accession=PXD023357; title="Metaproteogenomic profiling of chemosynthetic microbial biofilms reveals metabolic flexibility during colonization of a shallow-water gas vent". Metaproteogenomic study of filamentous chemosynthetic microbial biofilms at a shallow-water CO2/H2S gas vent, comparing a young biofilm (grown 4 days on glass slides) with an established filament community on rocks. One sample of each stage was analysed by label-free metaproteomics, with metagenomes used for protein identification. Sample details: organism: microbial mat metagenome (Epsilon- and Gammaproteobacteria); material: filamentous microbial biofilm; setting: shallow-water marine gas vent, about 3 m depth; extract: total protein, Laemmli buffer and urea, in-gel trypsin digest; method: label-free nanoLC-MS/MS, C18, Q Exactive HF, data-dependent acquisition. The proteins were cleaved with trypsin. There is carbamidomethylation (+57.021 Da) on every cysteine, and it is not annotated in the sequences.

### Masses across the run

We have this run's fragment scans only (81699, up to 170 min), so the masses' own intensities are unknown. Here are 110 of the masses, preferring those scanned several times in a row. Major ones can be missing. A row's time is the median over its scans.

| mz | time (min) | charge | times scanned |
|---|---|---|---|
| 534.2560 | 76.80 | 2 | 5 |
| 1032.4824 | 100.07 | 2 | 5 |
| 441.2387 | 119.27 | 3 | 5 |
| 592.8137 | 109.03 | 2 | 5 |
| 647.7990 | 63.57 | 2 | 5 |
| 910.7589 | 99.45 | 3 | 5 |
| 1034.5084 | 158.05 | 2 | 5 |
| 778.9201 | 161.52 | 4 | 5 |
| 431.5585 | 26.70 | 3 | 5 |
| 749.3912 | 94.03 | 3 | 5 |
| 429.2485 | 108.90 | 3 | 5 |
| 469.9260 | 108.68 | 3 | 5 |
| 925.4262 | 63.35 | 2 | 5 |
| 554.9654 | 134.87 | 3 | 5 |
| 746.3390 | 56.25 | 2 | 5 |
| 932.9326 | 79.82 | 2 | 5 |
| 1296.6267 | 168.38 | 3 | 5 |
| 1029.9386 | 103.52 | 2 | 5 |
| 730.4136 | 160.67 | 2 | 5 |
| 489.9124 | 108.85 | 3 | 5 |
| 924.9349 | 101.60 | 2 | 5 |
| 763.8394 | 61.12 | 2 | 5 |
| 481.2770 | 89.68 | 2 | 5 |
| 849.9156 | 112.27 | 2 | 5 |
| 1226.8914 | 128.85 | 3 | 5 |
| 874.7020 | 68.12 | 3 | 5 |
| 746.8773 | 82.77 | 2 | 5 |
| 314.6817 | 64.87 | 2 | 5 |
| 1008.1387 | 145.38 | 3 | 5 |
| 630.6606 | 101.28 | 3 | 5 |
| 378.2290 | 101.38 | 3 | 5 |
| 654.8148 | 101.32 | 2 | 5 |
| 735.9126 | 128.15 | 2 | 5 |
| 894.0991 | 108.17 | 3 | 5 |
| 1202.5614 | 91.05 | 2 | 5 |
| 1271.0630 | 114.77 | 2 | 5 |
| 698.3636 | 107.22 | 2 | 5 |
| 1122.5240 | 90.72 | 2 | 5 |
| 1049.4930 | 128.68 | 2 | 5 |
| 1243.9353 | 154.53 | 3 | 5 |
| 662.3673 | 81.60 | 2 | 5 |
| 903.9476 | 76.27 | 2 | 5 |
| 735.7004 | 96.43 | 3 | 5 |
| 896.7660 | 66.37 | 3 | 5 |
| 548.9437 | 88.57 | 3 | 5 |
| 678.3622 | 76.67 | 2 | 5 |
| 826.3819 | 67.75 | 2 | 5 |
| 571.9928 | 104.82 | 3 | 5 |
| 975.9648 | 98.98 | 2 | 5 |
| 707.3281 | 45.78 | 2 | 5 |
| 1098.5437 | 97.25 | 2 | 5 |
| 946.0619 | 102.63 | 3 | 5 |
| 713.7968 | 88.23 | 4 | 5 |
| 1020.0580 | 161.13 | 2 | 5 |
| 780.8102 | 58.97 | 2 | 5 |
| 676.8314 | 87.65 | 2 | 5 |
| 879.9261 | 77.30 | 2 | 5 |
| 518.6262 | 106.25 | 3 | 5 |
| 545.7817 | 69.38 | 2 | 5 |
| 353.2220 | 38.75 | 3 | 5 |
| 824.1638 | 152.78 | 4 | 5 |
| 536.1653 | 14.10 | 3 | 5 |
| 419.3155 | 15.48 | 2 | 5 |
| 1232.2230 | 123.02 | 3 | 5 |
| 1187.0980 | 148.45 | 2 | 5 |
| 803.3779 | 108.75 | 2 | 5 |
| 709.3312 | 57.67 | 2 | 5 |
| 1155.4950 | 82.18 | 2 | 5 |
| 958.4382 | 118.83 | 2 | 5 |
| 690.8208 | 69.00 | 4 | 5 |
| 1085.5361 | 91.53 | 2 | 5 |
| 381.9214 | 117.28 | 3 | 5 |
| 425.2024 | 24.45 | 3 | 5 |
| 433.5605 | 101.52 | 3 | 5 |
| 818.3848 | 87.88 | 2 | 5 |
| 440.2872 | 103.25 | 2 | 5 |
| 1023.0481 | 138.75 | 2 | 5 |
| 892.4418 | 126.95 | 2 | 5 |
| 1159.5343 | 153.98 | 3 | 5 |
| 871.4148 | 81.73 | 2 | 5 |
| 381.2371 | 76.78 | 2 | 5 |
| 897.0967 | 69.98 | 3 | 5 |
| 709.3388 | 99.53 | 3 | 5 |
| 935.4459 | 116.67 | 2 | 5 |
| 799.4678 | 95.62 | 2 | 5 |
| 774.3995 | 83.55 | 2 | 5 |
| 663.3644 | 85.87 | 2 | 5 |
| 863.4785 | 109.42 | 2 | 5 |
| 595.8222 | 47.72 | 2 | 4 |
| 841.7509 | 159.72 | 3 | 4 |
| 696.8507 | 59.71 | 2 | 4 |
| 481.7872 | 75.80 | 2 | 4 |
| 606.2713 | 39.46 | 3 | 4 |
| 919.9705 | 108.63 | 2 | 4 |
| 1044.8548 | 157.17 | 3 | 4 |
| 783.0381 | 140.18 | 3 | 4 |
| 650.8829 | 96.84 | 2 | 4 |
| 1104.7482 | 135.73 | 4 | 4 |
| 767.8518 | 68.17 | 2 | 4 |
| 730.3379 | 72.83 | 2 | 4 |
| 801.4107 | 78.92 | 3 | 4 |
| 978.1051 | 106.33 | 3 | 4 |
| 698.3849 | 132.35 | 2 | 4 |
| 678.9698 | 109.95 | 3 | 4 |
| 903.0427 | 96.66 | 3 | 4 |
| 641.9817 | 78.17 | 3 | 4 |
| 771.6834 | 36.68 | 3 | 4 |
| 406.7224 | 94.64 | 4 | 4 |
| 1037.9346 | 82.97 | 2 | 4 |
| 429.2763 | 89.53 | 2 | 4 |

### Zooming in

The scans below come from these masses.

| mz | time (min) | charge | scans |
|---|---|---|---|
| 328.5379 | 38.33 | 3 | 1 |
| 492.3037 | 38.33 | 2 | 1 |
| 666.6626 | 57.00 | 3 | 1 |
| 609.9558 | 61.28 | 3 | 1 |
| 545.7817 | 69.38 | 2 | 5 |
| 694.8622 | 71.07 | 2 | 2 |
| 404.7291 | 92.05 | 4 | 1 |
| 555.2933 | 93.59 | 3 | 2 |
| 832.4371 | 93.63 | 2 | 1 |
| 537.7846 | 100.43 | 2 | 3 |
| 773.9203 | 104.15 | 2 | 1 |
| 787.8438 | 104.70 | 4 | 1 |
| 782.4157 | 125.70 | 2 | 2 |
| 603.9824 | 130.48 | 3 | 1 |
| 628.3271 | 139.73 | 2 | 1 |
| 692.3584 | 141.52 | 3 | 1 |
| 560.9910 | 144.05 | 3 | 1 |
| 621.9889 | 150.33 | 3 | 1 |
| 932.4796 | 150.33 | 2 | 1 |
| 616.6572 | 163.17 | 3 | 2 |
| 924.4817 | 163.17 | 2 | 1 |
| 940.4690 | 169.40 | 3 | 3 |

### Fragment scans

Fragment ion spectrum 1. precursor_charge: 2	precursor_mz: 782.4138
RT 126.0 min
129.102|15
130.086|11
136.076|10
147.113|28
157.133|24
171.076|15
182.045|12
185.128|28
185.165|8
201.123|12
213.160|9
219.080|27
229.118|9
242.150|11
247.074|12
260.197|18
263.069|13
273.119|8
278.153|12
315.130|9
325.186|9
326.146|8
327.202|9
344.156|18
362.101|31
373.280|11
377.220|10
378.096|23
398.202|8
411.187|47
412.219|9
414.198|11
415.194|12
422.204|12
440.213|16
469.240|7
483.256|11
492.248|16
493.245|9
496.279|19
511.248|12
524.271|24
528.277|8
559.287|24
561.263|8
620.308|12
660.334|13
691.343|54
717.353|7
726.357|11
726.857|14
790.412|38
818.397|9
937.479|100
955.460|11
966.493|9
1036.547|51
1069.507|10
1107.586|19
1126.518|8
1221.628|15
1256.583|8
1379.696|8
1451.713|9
Best candidate: LAGTNAVFVAQDVMK, 0.99
Fragment ions: {"129.102": "y1-H2O", "130.086": "y1-NH3", "147.113": "y1", "157.133": "a2", "185.128": "b2", "242.150": "b3", "273.119": "int(GTN)", "278.153": "y2", "315.130": "int(AQD)", "325.186": "b4-H2O", "344.156": "int(AGTN)", "377.220": "y3", "414.198": "int(VAQD)", "440.213": "b5-NH3", "469.240": "y8++", "492.248": "y4", "511.248": "b6-NH3", "528.277": "b6", "620.308": "y5", "691.343": "y6", "717.353": "y14-NH3++", "790.412": "y7", "937.479": "y8", "1036.547": "y9", "1107.586": "y10", "1221.628": "y11", "1379.696": "y13"}

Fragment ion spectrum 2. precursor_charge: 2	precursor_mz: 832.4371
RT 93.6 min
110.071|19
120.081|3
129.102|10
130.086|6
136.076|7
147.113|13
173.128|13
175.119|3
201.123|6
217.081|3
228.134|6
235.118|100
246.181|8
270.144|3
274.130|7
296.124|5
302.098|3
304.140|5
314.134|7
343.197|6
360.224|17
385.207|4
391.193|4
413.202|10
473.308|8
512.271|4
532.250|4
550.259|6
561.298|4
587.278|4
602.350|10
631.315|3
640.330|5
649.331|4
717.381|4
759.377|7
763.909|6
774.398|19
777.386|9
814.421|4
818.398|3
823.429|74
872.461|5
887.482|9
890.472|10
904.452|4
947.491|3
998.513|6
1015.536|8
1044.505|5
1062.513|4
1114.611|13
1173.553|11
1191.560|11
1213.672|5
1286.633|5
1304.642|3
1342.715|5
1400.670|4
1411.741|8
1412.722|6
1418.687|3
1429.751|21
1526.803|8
Best candidate: no reliable match

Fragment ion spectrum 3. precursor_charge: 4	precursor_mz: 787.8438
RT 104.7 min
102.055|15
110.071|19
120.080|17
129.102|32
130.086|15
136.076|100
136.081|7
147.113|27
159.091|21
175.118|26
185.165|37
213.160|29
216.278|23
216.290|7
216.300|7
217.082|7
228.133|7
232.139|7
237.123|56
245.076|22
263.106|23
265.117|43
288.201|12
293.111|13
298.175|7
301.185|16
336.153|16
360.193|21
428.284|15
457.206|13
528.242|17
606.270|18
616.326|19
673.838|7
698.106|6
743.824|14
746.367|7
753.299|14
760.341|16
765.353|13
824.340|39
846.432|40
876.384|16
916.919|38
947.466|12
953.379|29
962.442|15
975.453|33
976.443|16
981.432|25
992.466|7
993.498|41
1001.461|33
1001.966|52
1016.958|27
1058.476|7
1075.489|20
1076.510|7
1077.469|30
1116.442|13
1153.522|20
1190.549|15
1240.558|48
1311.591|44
Best candidate: FIEHFSDVKIEDEGADEAYEAM[Oxidation]SNEEK, 0.90
Fragment ions: {"102.055": "imm E", "110.071": "imm H", "120.080": "imm F", "129.102": "y1-H2O", "130.086": "y1-NH3", "136.076": "imm Y", "147.113": "y1", "606.270": "y5", "753.299": "y6", "760.341": "y7-CH4SO", "824.340": "y7", "876.384": "b7", "916.919": "b16++", "953.379": "y8", "975.453": "b8", "981.432": "b17++", "1016.958": "b18++", "1116.442": "y9"}

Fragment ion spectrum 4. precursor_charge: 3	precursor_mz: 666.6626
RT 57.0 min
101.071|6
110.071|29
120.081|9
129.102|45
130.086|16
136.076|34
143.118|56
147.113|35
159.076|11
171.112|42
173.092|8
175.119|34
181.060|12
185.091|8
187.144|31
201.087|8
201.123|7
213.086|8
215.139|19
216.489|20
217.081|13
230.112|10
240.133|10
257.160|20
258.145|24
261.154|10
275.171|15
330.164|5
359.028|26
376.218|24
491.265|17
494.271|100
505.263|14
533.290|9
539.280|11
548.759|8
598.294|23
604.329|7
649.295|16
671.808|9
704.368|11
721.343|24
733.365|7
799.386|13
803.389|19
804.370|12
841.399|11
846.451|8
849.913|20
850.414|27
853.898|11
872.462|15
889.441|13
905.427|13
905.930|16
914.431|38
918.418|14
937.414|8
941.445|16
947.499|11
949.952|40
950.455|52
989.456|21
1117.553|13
Best candidate: VAETFRPAHADYTYTQK, 0.99
Fragment ions: {"101.071": "imm Q", "110.071": "imm H", "120.081": "imm F", "129.102": "y1-H2O", "130.086": "y1-NH3", "136.076": "imm Y", "143.118": "a2", "147.113": "y1", "171.112": "b2", "173.092": "int(AE-CO)", "201.087": "int(AE)", "230.112": "int(TQ)", "257.160": "y2-H2O", "258.145": "y2-NH3", "275.171": "y2", "376.218": "y3", "505.263": "b9++", "539.280": "y4", "598.294": "b11++", "704.368": "b6", "721.343": "b13-H2O++", "799.386": "y13++", "803.389": "y6", "841.399": "y14-NH3++", "849.913": "y14++", "850.414": "y14++ isotope", "853.898": "b15-NH3++", "872.462": "b8", "905.427": "y15-H2O++", "905.930": "y15-H2O++ isotope", "914.431": "y15++", "918.418": "y7", "941.445": "y16-NH3++", "949.952": "y16++", "950.455": "y16++ isotope", "989.456": "y8"}

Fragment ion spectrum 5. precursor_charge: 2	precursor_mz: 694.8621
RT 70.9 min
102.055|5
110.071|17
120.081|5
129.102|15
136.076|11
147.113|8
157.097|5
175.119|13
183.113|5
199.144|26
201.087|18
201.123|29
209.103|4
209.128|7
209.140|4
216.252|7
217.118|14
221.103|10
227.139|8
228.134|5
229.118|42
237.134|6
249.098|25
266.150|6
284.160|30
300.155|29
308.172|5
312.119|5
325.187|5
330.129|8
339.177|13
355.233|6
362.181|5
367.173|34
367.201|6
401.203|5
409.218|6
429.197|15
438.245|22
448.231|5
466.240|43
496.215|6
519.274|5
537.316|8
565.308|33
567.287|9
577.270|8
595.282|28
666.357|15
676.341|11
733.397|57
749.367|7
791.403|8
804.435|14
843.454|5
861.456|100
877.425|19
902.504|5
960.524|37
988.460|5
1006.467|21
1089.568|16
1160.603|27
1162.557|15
Best candidate: VEAEVGAPQVAYR, 0.99
Fragment ions: {"102.055": "imm E", "129.102": "int(VG-CO)", "136.076": "imm Y", "157.097": "int(VG)", "175.119": "y1", "201.087": "int(EA)", "201.123": "a2", "228.134": "int(QV)", "229.118": "b2", "300.155": "b3", "312.119": "int(EAE-H2O)", "325.187": "int(PQV)", "330.129": "int(EAE)", "367.201": "y6++", "401.203": "a4", "409.218": "y3", "429.197": "b4", "733.397": "y6", "804.435": "y7", "861.456": "y8", "960.524": "y9", "1089.568": "y10", "1160.603": "y11"}

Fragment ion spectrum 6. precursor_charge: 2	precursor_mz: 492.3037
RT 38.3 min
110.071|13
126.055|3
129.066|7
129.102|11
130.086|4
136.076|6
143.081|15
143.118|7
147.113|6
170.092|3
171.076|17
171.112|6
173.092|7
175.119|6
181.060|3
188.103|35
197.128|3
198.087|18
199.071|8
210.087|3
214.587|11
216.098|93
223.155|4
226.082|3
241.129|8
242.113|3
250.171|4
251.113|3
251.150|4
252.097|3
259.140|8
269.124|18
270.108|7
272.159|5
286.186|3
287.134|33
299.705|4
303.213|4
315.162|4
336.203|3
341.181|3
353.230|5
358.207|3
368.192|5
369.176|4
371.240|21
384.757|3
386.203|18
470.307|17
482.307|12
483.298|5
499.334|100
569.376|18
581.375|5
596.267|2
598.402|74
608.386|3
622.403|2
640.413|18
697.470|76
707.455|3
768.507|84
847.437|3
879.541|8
Best candidate: NTAVVPVRK, 0.99
Fragment ions: {"129.102": "y1-H2O", "130.086": "y1-NH3", "143.118": "int(AV-CO)", "147.113": "y1", "171.112": "int(AV)", "173.092": "int(TA)", "188.103": "a2", "197.128": "int(VP)", "198.087": "b2-H2O", "199.071": "b2-NH3", "216.098": "b2", "250.171": "y4++", "259.140": "a3", "269.124": "b3-H2O", "270.108": "b3-NH3", "272.159": "int(TAV)", "286.186": "y2-NH3", "287.134": "b3", "299.705": "y5++", "303.213": "y2", "353.230": "int(PVR)", "358.207": "a4", "368.192": "b4-H2O", "369.176": "b4-NH3", "384.757": "y7++", "386.203": "b4", "482.307": "y4-NH3", "483.298": "parent-H2O++", "499.334": "y4", "581.375": "y5-NH3", "598.402": "y5", "697.470": "y6", "768.507": "y7"}

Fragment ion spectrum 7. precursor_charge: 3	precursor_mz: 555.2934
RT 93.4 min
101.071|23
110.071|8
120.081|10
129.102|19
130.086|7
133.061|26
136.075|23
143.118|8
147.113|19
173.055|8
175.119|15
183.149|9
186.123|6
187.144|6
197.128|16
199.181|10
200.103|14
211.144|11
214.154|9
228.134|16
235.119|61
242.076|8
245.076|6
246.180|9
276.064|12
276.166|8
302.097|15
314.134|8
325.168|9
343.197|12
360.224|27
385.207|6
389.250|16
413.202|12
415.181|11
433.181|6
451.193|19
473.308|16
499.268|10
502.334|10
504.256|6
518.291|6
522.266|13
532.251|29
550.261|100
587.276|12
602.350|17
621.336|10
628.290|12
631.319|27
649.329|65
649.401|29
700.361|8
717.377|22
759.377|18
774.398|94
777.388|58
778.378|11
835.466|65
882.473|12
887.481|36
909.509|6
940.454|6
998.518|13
Best candidate: unidentified

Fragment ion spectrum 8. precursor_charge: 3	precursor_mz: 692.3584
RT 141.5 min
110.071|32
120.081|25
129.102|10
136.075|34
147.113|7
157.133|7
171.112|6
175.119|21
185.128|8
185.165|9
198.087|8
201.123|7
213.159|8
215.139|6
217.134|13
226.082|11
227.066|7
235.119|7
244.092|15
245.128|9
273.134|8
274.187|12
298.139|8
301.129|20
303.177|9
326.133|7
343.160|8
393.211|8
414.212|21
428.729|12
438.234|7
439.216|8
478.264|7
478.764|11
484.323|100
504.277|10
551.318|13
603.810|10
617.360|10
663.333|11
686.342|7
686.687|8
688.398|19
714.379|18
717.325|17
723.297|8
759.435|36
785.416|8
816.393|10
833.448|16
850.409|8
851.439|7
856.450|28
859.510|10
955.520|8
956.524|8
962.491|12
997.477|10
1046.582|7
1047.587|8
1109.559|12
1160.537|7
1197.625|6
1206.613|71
Best candidate: no peptide assigned

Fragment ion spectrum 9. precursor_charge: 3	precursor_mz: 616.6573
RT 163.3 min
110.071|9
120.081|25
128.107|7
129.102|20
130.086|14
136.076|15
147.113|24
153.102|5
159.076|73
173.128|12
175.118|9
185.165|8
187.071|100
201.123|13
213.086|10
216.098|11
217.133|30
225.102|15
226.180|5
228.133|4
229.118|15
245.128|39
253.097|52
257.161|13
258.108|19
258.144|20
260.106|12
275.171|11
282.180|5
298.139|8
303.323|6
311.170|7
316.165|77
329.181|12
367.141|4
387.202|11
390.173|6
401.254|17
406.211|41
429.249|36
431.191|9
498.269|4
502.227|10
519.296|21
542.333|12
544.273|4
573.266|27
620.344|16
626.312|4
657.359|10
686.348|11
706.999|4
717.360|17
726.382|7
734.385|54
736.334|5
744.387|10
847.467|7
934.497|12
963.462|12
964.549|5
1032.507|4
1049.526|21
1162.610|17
Best candidate: DAAPFAILDSINTIMQK, 0.99
Fragment ions: {"120.081": "imm F", "129.102": "y1-H2O", "130.086": "y1-NH3", "147.113": "y1", "159.076": "a2", "173.128": "int(SI-CO)", "187.071": "b2", "201.123": "int(SI)", "216.098": "int(NT)", "217.133": "int(PF-CO)", "228.133": "int(IN)", "229.118": "int(LD)", "245.128": "int(PF)", "257.161": "y2-H2O", "258.108": "b3", "258.144": "y2-NH3", "260.106": "int(MQ)", "275.171": "y2", "311.170": "int(INT-H2O)", "316.165": "int(APF)", "329.181": "int(INT)", "387.202": "int(AAPF)", "406.211": "y3", "429.249": "int(PFAI)", "502.227": "b5", "519.296": "y4", "542.333": "int(PFAIL)", "573.266": "b6", "620.344": "y5", "657.359": "int(PFAILD)", "686.348": "b7", "717.360": "y6-NH3", "734.385": "y6", "847.467": "y7", "934.497": "y8", "1032.507": "y9-NH3", "1049.526": "y9", "1162.610": "y10"}

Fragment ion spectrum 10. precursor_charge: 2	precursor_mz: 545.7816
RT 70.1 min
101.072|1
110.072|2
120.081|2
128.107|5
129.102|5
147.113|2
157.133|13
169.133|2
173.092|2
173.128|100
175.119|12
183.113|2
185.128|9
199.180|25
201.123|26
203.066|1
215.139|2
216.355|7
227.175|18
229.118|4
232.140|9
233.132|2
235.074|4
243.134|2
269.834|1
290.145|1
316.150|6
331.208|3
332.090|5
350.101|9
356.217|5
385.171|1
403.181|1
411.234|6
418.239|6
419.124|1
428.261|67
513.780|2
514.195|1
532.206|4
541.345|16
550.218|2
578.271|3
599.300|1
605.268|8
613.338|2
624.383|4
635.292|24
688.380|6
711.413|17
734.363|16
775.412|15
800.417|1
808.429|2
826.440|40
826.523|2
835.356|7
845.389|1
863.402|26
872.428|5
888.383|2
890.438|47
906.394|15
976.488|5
Best candidate: SIDSM[Oxidation]IPVGR, 0.99
Fragment ions: {"173.128": "a2", "175.119": "y1", "183.113": "b2-H2O", "201.123": "b2", "203.066": "int(DS)", "229.118": "int(ID)", "232.140": "y2", "235.074": "int(SM[Oxidation])", "316.150": "b3", "331.208": "y3", "332.090": "int(DSM[Oxidation]-H2O)", "350.101": "int(DSM[Oxidation])", "385.171": "b4-H2O", "403.181": "b4", "411.234": "y4-NH3", "428.261": "y4", "513.780": "parent-CH4SO++", "532.206": "b5-H2O", "541.345": "y5", "550.218": "b5", "599.300": "b6-CH4SO", "624.383": "y6-CH4SO", "688.380": "y6", "711.413": "y7-CH4SO", "775.412": "y7", "826.440": "y8-CH4SO", "872.428": "y8-H2O", "890.438": "y8"}

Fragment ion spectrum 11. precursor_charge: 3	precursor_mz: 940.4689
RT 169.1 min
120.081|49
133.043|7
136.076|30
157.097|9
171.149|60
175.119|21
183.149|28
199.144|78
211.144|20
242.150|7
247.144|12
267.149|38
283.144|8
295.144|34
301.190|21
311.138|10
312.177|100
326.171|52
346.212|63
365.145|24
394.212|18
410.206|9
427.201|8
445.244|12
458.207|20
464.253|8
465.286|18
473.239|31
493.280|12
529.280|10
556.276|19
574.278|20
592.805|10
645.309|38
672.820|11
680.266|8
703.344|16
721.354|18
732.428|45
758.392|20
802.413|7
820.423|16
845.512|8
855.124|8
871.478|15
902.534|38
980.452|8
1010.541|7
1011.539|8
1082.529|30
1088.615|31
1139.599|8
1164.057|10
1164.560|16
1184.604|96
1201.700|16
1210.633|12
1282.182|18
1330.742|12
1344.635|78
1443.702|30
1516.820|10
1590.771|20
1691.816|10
Best candidate: VVFFYPLDFTFVCPSEILAFDHR, 0.99
Fragment ions: {"120.081": "imm F", "133.043": "imm C(cam)", "136.076": "imm Y", "171.149": "a2", "175.119": "y1", "183.149": "int(PL-CO)", "199.144": "b2", "211.144": "int(PL)", "247.144": "int(VF)", "267.149": "int(FF-CO)", "283.144": "int(FY-CO)", "295.144": "int(FF)", "311.138": "int(FY)", "312.177": "y2", "326.171": "int(PLD)", "346.212": "b3", "394.212": "int(VFF)", "427.201": "y3", "458.207": "int(FFY)", "465.286": "a4", "473.239": "int(PLDF)", "493.280": "b4", "592.805": "y10++", "645.309": "y5", "672.820": "y11++", "721.354": "int(PLDFTF)", "758.392": "y6", "871.478": "y7", "1082.529": "y18++", "1164.057": "y19++", "1164.560": "y19++ isotope", "1184.604": "y10", "1344.635": "y11", "1443.702": "y12", "1590.771": "y13", "1691.816": "y14"}

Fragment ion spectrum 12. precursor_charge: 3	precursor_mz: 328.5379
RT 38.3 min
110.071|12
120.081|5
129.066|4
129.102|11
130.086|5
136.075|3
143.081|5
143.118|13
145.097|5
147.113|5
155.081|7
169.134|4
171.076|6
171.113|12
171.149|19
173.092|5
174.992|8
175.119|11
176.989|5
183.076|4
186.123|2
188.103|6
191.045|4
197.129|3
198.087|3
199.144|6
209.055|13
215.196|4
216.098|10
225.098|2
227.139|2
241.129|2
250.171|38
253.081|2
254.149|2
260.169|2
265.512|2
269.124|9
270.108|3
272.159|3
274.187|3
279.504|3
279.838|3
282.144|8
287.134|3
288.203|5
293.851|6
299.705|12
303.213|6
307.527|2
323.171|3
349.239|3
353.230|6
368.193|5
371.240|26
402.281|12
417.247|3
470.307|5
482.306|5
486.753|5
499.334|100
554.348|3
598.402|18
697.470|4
The same neutral mass as scan 6, in a different charge state and at about the same time. Recurring here: that scan's b3, y1, y2, y4, y4++, y5, y5++ and y6.
Best candidate: NTAVVPVRK, 0.99
Fragment ions: {"129.102": "y1-H2O", "130.086": "y1-NH3", "143.118": "int(AV-CO)", "145.097": "int(TA-CO)", "147.113": "y1", "155.081": "int(TA-H2O)", "169.134": "int(VP-CO)", "171.113": "int(AV)", "171.149": "int(VV-CO)", "173.092": "int(TA)", "188.103": "a2", "197.129": "int(VP)", "198.087": "b2-H2O", "199.144": "int(VV)", "216.098": "b2", "250.171": "y4++", "254.149": "int(TAV-H2O)", "269.124": "b3-H2O", "270.108": "b3-NH3", "272.159": "int(TAV)", "287.134": "b3", "299.705": "y5++", "303.213": "y2", "349.239": "y6++", "353.230": "int(PVR)", "368.193": "b4-H2O", "402.281": "y3", "482.306": "y4-NH3", "499.334": "y4", "598.402": "y5", "697.470": "y6"}

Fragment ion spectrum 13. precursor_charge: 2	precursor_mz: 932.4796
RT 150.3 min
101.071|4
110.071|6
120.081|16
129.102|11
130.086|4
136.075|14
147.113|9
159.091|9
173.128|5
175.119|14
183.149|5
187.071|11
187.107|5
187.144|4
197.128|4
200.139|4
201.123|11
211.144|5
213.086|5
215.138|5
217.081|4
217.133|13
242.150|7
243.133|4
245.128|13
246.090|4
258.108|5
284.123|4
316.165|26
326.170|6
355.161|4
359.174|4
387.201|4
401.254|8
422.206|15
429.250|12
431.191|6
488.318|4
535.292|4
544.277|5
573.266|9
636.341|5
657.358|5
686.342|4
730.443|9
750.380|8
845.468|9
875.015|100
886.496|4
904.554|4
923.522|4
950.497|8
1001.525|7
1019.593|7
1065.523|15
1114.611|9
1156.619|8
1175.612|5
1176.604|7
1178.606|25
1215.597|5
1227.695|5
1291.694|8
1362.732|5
Compared with scan 9, this peptide measures about 15.99 Da heavier. The peaks in common include that scan's b2, b3, b6 and y1. Shifted by that mass: scan 9's y3 to 422.206, y4 to 535.292, y5 to 636.341, y6 to 750.380, y8 to 950.497.
Best candidate: DAAPFAILDSINTIM[Oxidation]QK, 0.99
Fragment ions: {"101.071": "imm Q", "120.081": "imm F", "129.102": "y1-H2O", "130.086": "y1-NH3", "147.113": "y1", "187.071": "b2", "258.108": "b3", "316.165": "int(APF)", "355.161": "b4", "387.201": "int(AAPF)", "422.206": "y3", "429.250": "int(PFAI)", "535.292": "y4", "573.266": "b6", "636.341": "y5", "657.358": "int(PFAILD)", "750.380": "y6", "886.496": "y8-CH4SO", "950.497": "y8", "1001.525": "y9-CH4SO", "1065.523": "y9", "1114.611": "y10-CH4SO", "1178.606": "y10", "1227.695": "y11-CH4SO", "1291.694": "y11", "1362.732": "y12"}

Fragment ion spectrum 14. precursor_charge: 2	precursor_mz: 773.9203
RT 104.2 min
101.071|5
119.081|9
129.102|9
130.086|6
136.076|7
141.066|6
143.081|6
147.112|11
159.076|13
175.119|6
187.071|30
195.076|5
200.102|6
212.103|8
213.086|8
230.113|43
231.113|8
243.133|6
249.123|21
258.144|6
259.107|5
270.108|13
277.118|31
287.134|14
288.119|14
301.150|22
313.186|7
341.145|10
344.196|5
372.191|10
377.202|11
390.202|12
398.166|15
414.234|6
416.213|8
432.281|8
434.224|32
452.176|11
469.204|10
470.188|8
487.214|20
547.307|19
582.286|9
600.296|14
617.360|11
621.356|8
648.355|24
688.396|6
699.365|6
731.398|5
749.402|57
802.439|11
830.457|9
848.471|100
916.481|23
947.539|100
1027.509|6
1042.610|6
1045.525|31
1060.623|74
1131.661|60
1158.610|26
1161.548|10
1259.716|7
Best candidate: GETQAIVVTTLGTEK, 0.99
Fragment ions: {"101.071": "imm Q", "129.102": "y1-H2O", "130.086": "y1-NH3", "147.112": "y1", "159.076": "a2", "187.071": "b2", "200.102": "int(QA)", "212.103": "int(TQ-H2O)", "230.113": "int(TQ)", "258.144": "y2-H2O", "270.108": "b3-H2O", "288.119": "b3", "301.150": "int(TQA)", "313.186": "int(QAI)", "377.202": "y3", "398.166": "b4-H2O", "414.234": "int(TQAI)", "416.213": "y4-H2O", "434.224": "y4", "469.204": "b5-H2O", "470.188": "b5-NH3", "487.214": "b5", "547.307": "y5", "582.286": "b6-H2O", "600.296": "b6", "621.356": "y12-H2O++", "648.355": "y6", "699.365": "b7", "731.398": "y7-H2O", "749.402": "y7", "830.457": "y8-H2O", "848.471": "y8", "947.539": "y9", "1042.610": "y10-H2O", "1060.623": "y10", "1131.661": "y11", "1259.716": "y12"}

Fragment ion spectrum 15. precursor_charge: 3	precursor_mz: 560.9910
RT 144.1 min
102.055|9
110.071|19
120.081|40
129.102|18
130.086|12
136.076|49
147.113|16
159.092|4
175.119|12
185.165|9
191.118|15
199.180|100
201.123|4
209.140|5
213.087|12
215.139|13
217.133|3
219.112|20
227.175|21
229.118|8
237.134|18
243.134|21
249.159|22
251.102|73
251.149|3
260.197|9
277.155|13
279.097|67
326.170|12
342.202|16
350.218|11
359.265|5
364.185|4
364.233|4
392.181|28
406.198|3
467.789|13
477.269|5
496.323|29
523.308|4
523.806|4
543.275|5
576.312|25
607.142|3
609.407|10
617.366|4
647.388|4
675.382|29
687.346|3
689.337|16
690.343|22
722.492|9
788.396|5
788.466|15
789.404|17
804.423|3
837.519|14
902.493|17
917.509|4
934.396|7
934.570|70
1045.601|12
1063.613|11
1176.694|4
Best candidate: LLDYLEPDLIHVLK, 0.99
Fragment ions: {"102.055": "imm E", "110.071": "imm H", "129.102": "y1-H2O", "130.086": "y1-NH3", "136.076": "imm Y", "147.113": "y1", "199.180": "a2", "201.123": "int(LD-CO)", "209.140": "int(HV-CO)", "213.087": "int(PD)", "215.139": "int(LE-CO)", "227.175": "b2", "229.118": "int(LD)", "237.134": "int(HV)", "243.134": "int(LE)", "249.159": "int(YL-CO)", "251.102": "int(DY-CO)", "251.149": "int(IH)", "260.197": "y2", "277.155": "int(YL)", "279.097": "int(DY)", "326.170": "int(PDL)", "342.202": "b3", "350.218": "int(IHV)", "359.265": "y3", "364.233": "int(LIH)", "392.181": "int(LDY)", "406.198": "int(YLE)", "467.789": "y8++", "496.323": "y4", "523.308": "y9-H2O++", "523.806": "y9-H2O++ isotope", "576.312": "int(PDLIH)", "609.407": "y5", "675.382": "int(PDLIHV)", "722.492": "y6", "837.519": "y7", "934.570": "y8", "1045.601": "y9-H2O", "1063.613": "y9", "1176.694": "y10"}

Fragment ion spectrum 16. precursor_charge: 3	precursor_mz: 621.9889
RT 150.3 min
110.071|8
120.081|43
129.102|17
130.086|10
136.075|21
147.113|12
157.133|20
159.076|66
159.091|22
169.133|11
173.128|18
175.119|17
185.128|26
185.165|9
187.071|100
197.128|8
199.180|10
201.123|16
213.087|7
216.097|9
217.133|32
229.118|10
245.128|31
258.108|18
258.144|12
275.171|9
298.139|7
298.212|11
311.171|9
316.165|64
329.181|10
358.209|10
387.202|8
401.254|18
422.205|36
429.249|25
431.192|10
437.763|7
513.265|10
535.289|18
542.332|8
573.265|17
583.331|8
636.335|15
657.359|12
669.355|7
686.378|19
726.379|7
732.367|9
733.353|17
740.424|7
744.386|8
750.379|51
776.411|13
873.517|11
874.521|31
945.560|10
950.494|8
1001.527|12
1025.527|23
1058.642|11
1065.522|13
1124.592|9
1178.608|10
Same neutral mass as scan 13, at another charge and at about the same time. Recurring here: that scan's y1, y3, y4, y5, y6, y8, y9 and y10.
Best candidate: DAAPFAILDSINTIM[Oxidation]QK, 0.99
Fragment ions: {"120.081": "imm F", "129.102": "y1-H2O", "130.086": "y1-NH3", "147.113": "y1", "157.133": "int(AI-CO)", "159.076": "a2", "173.128": "int(SI-CO)", "185.128": "int(AI)", "187.071": "b2", "201.123": "int(SI)", "216.097": "int(NT)", "217.133": "int(PF-CO)", "229.118": "int(LD)", "245.128": "int(PF)", "258.108": "b3", "258.144": "y2-NH3", "275.171": "y2", "298.212": "int(AIL)", "311.171": "int(INT-H2O)", "316.165": "int(APF)", "329.181": "int(INT)", "358.209": "y3-CH4SO", "387.202": "int(AAPF)", "422.205": "y3", "429.249": "int(PFAI)", "535.289": "y4", "542.332": "int(PFAIL)", "573.265": "b6", "636.335": "y5", "657.359": "int(PFAILD)", "686.378": "y6-CH4SO", "732.367": "y6-H2O", "733.353": "y6-NH3", "750.379": "y6", "950.494": "y8", "1001.527": "y9-CH4SO", "1065.522": "y9", "1178.608": "y10"}

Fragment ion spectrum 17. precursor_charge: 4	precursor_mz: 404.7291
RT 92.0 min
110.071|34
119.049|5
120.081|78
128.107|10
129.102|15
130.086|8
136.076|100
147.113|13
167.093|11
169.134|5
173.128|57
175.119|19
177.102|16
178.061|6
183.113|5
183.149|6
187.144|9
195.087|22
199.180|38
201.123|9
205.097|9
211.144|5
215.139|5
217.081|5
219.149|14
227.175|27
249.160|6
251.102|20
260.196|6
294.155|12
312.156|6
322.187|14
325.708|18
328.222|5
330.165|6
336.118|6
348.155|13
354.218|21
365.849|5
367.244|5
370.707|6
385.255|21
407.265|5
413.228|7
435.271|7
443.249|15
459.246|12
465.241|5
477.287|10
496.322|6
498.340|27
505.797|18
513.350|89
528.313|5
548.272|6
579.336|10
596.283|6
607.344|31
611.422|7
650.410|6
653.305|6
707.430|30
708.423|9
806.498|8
Best candidate: ILTDYGFVGHPLRK, 0.99
Fragment ions: {"110.071": "imm H", "120.081": "imm F", "129.102": "y1-H2O", "130.086": "y1-NH3", "136.076": "imm Y", "147.113": "y1", "167.093": "int(GH-CO)", "177.102": "int(GF-CO)", "183.149": "int(PL-CO)", "187.144": "int(LT-CO)", "195.087": "int(GH)", "199.180": "a2", "205.097": "int(GF)", "211.144": "int(PL)", "215.139": "int(LT)", "217.081": "int(TD)", "227.175": "b2", "294.155": "int(VGH)", "312.156": "int(LTD-H2O)", "325.708": "y5++", "328.222": "b3", "330.165": "int(LTD)", "336.118": "int(DYG)", "354.218": "y6++", "367.244": "int(PLR)", "443.249": "b4", "477.287": "y8++", "496.322": "y4-NH3", "505.797": "y9++", "513.350": "y4", "650.410": "y5", "707.430": "y6", "806.498": "y7"}

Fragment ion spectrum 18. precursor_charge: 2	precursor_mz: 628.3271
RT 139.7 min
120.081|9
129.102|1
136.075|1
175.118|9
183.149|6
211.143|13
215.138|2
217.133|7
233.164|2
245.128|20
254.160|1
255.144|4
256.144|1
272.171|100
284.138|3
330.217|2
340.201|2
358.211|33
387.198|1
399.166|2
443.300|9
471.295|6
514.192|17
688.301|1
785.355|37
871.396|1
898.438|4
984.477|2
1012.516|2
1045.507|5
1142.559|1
Best candidate: LPFIPWDDPR, 0.99
Fragment ions: {"120.081": "imm F", "175.118": "y1", "183.149": "a2", "211.143": "b2", "217.133": "int(PF-CO)", "245.128": "int(PF)", "254.160": "y2-H2O", "255.144": "y2-NH3", "256.144": "int(PW-CO)", "272.171": "y2", "284.138": "int(PW)", "330.217": "a3", "340.201": "b3-H2O", "358.211": "b3", "387.198": "y3", "399.166": "int(PWD)", "443.300": "a4", "471.295": "b4", "514.192": "int(PWDD)", "688.301": "y5", "785.355": "y6", "898.438": "y7", "984.477": "b8", "1045.507": "y8", "1142.559": "y9"}

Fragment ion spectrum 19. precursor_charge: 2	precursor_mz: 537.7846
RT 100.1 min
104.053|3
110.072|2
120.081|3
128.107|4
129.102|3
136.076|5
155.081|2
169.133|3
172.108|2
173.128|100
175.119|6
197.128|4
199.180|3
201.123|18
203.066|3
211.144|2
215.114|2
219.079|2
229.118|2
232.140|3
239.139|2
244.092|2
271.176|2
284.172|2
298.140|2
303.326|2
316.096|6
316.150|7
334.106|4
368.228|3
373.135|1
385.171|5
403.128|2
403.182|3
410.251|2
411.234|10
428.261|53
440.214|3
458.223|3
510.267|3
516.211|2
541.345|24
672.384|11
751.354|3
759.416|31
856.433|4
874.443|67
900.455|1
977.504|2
Compared with scan 10, this peptide measures about 15.99 Da lighter. Recurring here: scan 10's b2, b3, b4, y1, y2, y4 and y5. Moved by the same mass: scan 10's y6 to 672.384, y7 to 759.416, y8 to 874.443.
Best candidate: SIDSMIPVGR, 0.99
Fragment ions: {"104.053": "imm M", "169.133": "int(PV-CO)", "173.128": "a2", "175.119": "y1", "197.128": "int(PV)", "201.123": "b2", "203.066": "int(DS)", "211.144": "int(IP)", "215.114": "y2-NH3", "219.079": "int(SM)", "229.118": "int(ID)", "232.140": "y2", "271.176": "y5++", "298.140": "b3-H2O", "316.096": "int(DSM-H2O)", "316.150": "b3", "334.106": "int(DSM)", "385.171": "b4-H2O", "403.182": "b4", "410.251": "y4-H2O", "411.234": "y4-NH3", "428.261": "y4", "516.211": "b5-H2O", "541.345": "y5", "672.384": "y6", "759.416": "y7", "856.433": "y8-H2O", "874.443": "y8", "900.455": "b9"}

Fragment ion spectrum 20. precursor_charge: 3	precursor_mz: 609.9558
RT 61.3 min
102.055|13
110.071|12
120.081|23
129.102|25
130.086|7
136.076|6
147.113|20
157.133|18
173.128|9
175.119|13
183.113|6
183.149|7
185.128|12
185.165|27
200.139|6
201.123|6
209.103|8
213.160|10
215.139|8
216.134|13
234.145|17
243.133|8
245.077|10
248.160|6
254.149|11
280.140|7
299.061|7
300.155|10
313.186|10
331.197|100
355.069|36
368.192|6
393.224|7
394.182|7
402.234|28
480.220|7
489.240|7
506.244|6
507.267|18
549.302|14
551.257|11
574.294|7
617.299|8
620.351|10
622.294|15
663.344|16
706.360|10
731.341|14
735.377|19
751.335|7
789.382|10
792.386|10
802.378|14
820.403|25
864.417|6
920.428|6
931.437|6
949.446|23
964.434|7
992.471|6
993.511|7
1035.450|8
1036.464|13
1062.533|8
Best candidate: no confident match

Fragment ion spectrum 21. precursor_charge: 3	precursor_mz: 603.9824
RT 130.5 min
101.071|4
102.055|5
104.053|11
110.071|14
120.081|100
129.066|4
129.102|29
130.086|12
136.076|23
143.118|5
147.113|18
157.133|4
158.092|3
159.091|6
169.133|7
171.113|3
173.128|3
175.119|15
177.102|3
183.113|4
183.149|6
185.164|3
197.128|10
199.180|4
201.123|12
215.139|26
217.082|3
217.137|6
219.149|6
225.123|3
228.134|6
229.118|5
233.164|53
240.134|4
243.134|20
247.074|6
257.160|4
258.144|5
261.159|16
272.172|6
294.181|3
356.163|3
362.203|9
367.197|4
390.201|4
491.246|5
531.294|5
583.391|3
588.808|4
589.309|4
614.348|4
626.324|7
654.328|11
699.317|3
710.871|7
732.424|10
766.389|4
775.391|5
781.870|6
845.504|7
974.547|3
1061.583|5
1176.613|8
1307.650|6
Best candidate: FLELMDSELKLESQK, 0.99
Fragment ions: {"101.071": "imm Q", "102.055": "imm E", "104.053": "imm M", "120.081": "imm F", "129.102": "y1-H2O", "130.086": "y1-NH3", "147.113": "y1", "215.139": "int(LE-CO)", "217.082": "int(SE)", "225.123": "int(LE-H2O)", "233.164": "a2", "243.134": "int(LE)", "247.074": "int(MD)", "257.160": "y2-H2O", "258.144": "y2-NH3", "261.159": "b2", "362.203": "y3", "390.201": "b3", "491.246": "y4", "531.294": "y9++", "588.808": "y10++", "589.309": "y10++ isotope", "654.328": "y11++", "710.871": "y12++", "732.424": "y6", "766.389": "y13-H2O++", "775.391": "y13++", "845.504": "y7", "974.547": "y8", "1061.583": "y9", "1176.613": "y10", "1307.650": "y11"}

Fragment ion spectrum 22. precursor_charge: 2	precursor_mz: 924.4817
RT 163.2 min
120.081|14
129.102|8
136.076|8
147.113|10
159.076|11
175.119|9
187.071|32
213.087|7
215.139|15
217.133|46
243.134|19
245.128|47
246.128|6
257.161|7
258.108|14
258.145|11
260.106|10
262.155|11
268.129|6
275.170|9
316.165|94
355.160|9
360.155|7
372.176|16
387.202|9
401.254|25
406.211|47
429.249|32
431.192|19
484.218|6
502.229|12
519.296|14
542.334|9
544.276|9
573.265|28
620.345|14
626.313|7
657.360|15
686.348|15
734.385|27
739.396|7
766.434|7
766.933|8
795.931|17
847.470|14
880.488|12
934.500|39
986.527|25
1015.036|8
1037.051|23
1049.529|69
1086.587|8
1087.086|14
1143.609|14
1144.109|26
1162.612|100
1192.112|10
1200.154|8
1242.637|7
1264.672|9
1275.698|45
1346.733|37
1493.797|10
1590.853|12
The same neutral mass as scan 9, in a different charge state and at about the same time. The peaks in common include scan 9's y3, y4, y5, y6, y7, y8, y9 and y10.
Best candidate: DAAPFAILDSINTIMQK, 0.99
Fragment ions: {"120.081": "imm F", "129.102": "y1-H2O", "147.113": "y1", "159.076": "a2", "187.071": "b2", "215.139": "int(TI)", "217.133": "int(PF-CO)", "245.128": "int(PF)", "257.161": "y2-H2O", "258.108": "b3", "258.145": "y2-NH3", "260.106": "int(MQ)", "275.170": "y2", "316.165": "int(APF)", "355.160": "b4", "387.202": "int(AAPF)", "406.211": "y3", "429.249": "int(PFAI)", "484.218": "b5-H2O", "502.229": "b5", "519.296": "y4", "542.334": "int(PFAIL)", "573.265": "b6", "620.345": "y5", "657.360": "int(PFAILD)", "686.348": "b7", "734.385": "y6", "795.931": "y14++", "847.470": "y7", "934.500": "y8", "1049.529": "y9", "1162.612": "y10", "1275.698": "y11", "1346.733": "y12", "1493.797": "y13", "1590.853": "y14"}

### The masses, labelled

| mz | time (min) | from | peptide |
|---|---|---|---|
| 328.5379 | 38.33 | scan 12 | NTAVVPVRK |
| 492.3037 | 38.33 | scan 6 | NTAVVPVRK |
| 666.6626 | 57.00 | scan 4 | VAETFRPAHADYTYTQK |
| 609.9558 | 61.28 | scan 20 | unknown |
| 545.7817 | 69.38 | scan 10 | SIDSM[Oxidation]IPVGR |
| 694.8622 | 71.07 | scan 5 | VEAEVGAPQVAYR |
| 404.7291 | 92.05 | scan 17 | ILTDYGFVGHPLRK |
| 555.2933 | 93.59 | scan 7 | unknown |
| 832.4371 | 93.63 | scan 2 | unknown |
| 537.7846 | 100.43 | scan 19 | SIDSMIPVGR |
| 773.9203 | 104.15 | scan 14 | GETQAIVVTTLGTEK |
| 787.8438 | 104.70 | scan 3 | FIEHFSDVKIEDEGADEAYEAM[Oxidation]SNEEK |
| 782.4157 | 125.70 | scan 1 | LAGTNAVFVAQDVMK |
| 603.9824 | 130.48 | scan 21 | FLELMDSELKLESQK |
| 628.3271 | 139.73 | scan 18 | LPFIPWDDPR |
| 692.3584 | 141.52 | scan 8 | unknown |
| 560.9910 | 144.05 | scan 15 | LLDYLEPDLIHVLK |
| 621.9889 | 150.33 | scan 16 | DAAPFAILDSINTIM[Oxidation]QK |
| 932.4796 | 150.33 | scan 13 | DAAPFAILDSINTIM[Oxidation]QK |
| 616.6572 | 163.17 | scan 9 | DAAPFAILDSINTIMQK |
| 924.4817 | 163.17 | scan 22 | DAAPFAILDSINTIMQK |
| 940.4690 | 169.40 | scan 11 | VVFFYPLDFTFVCPSEILAFDHR |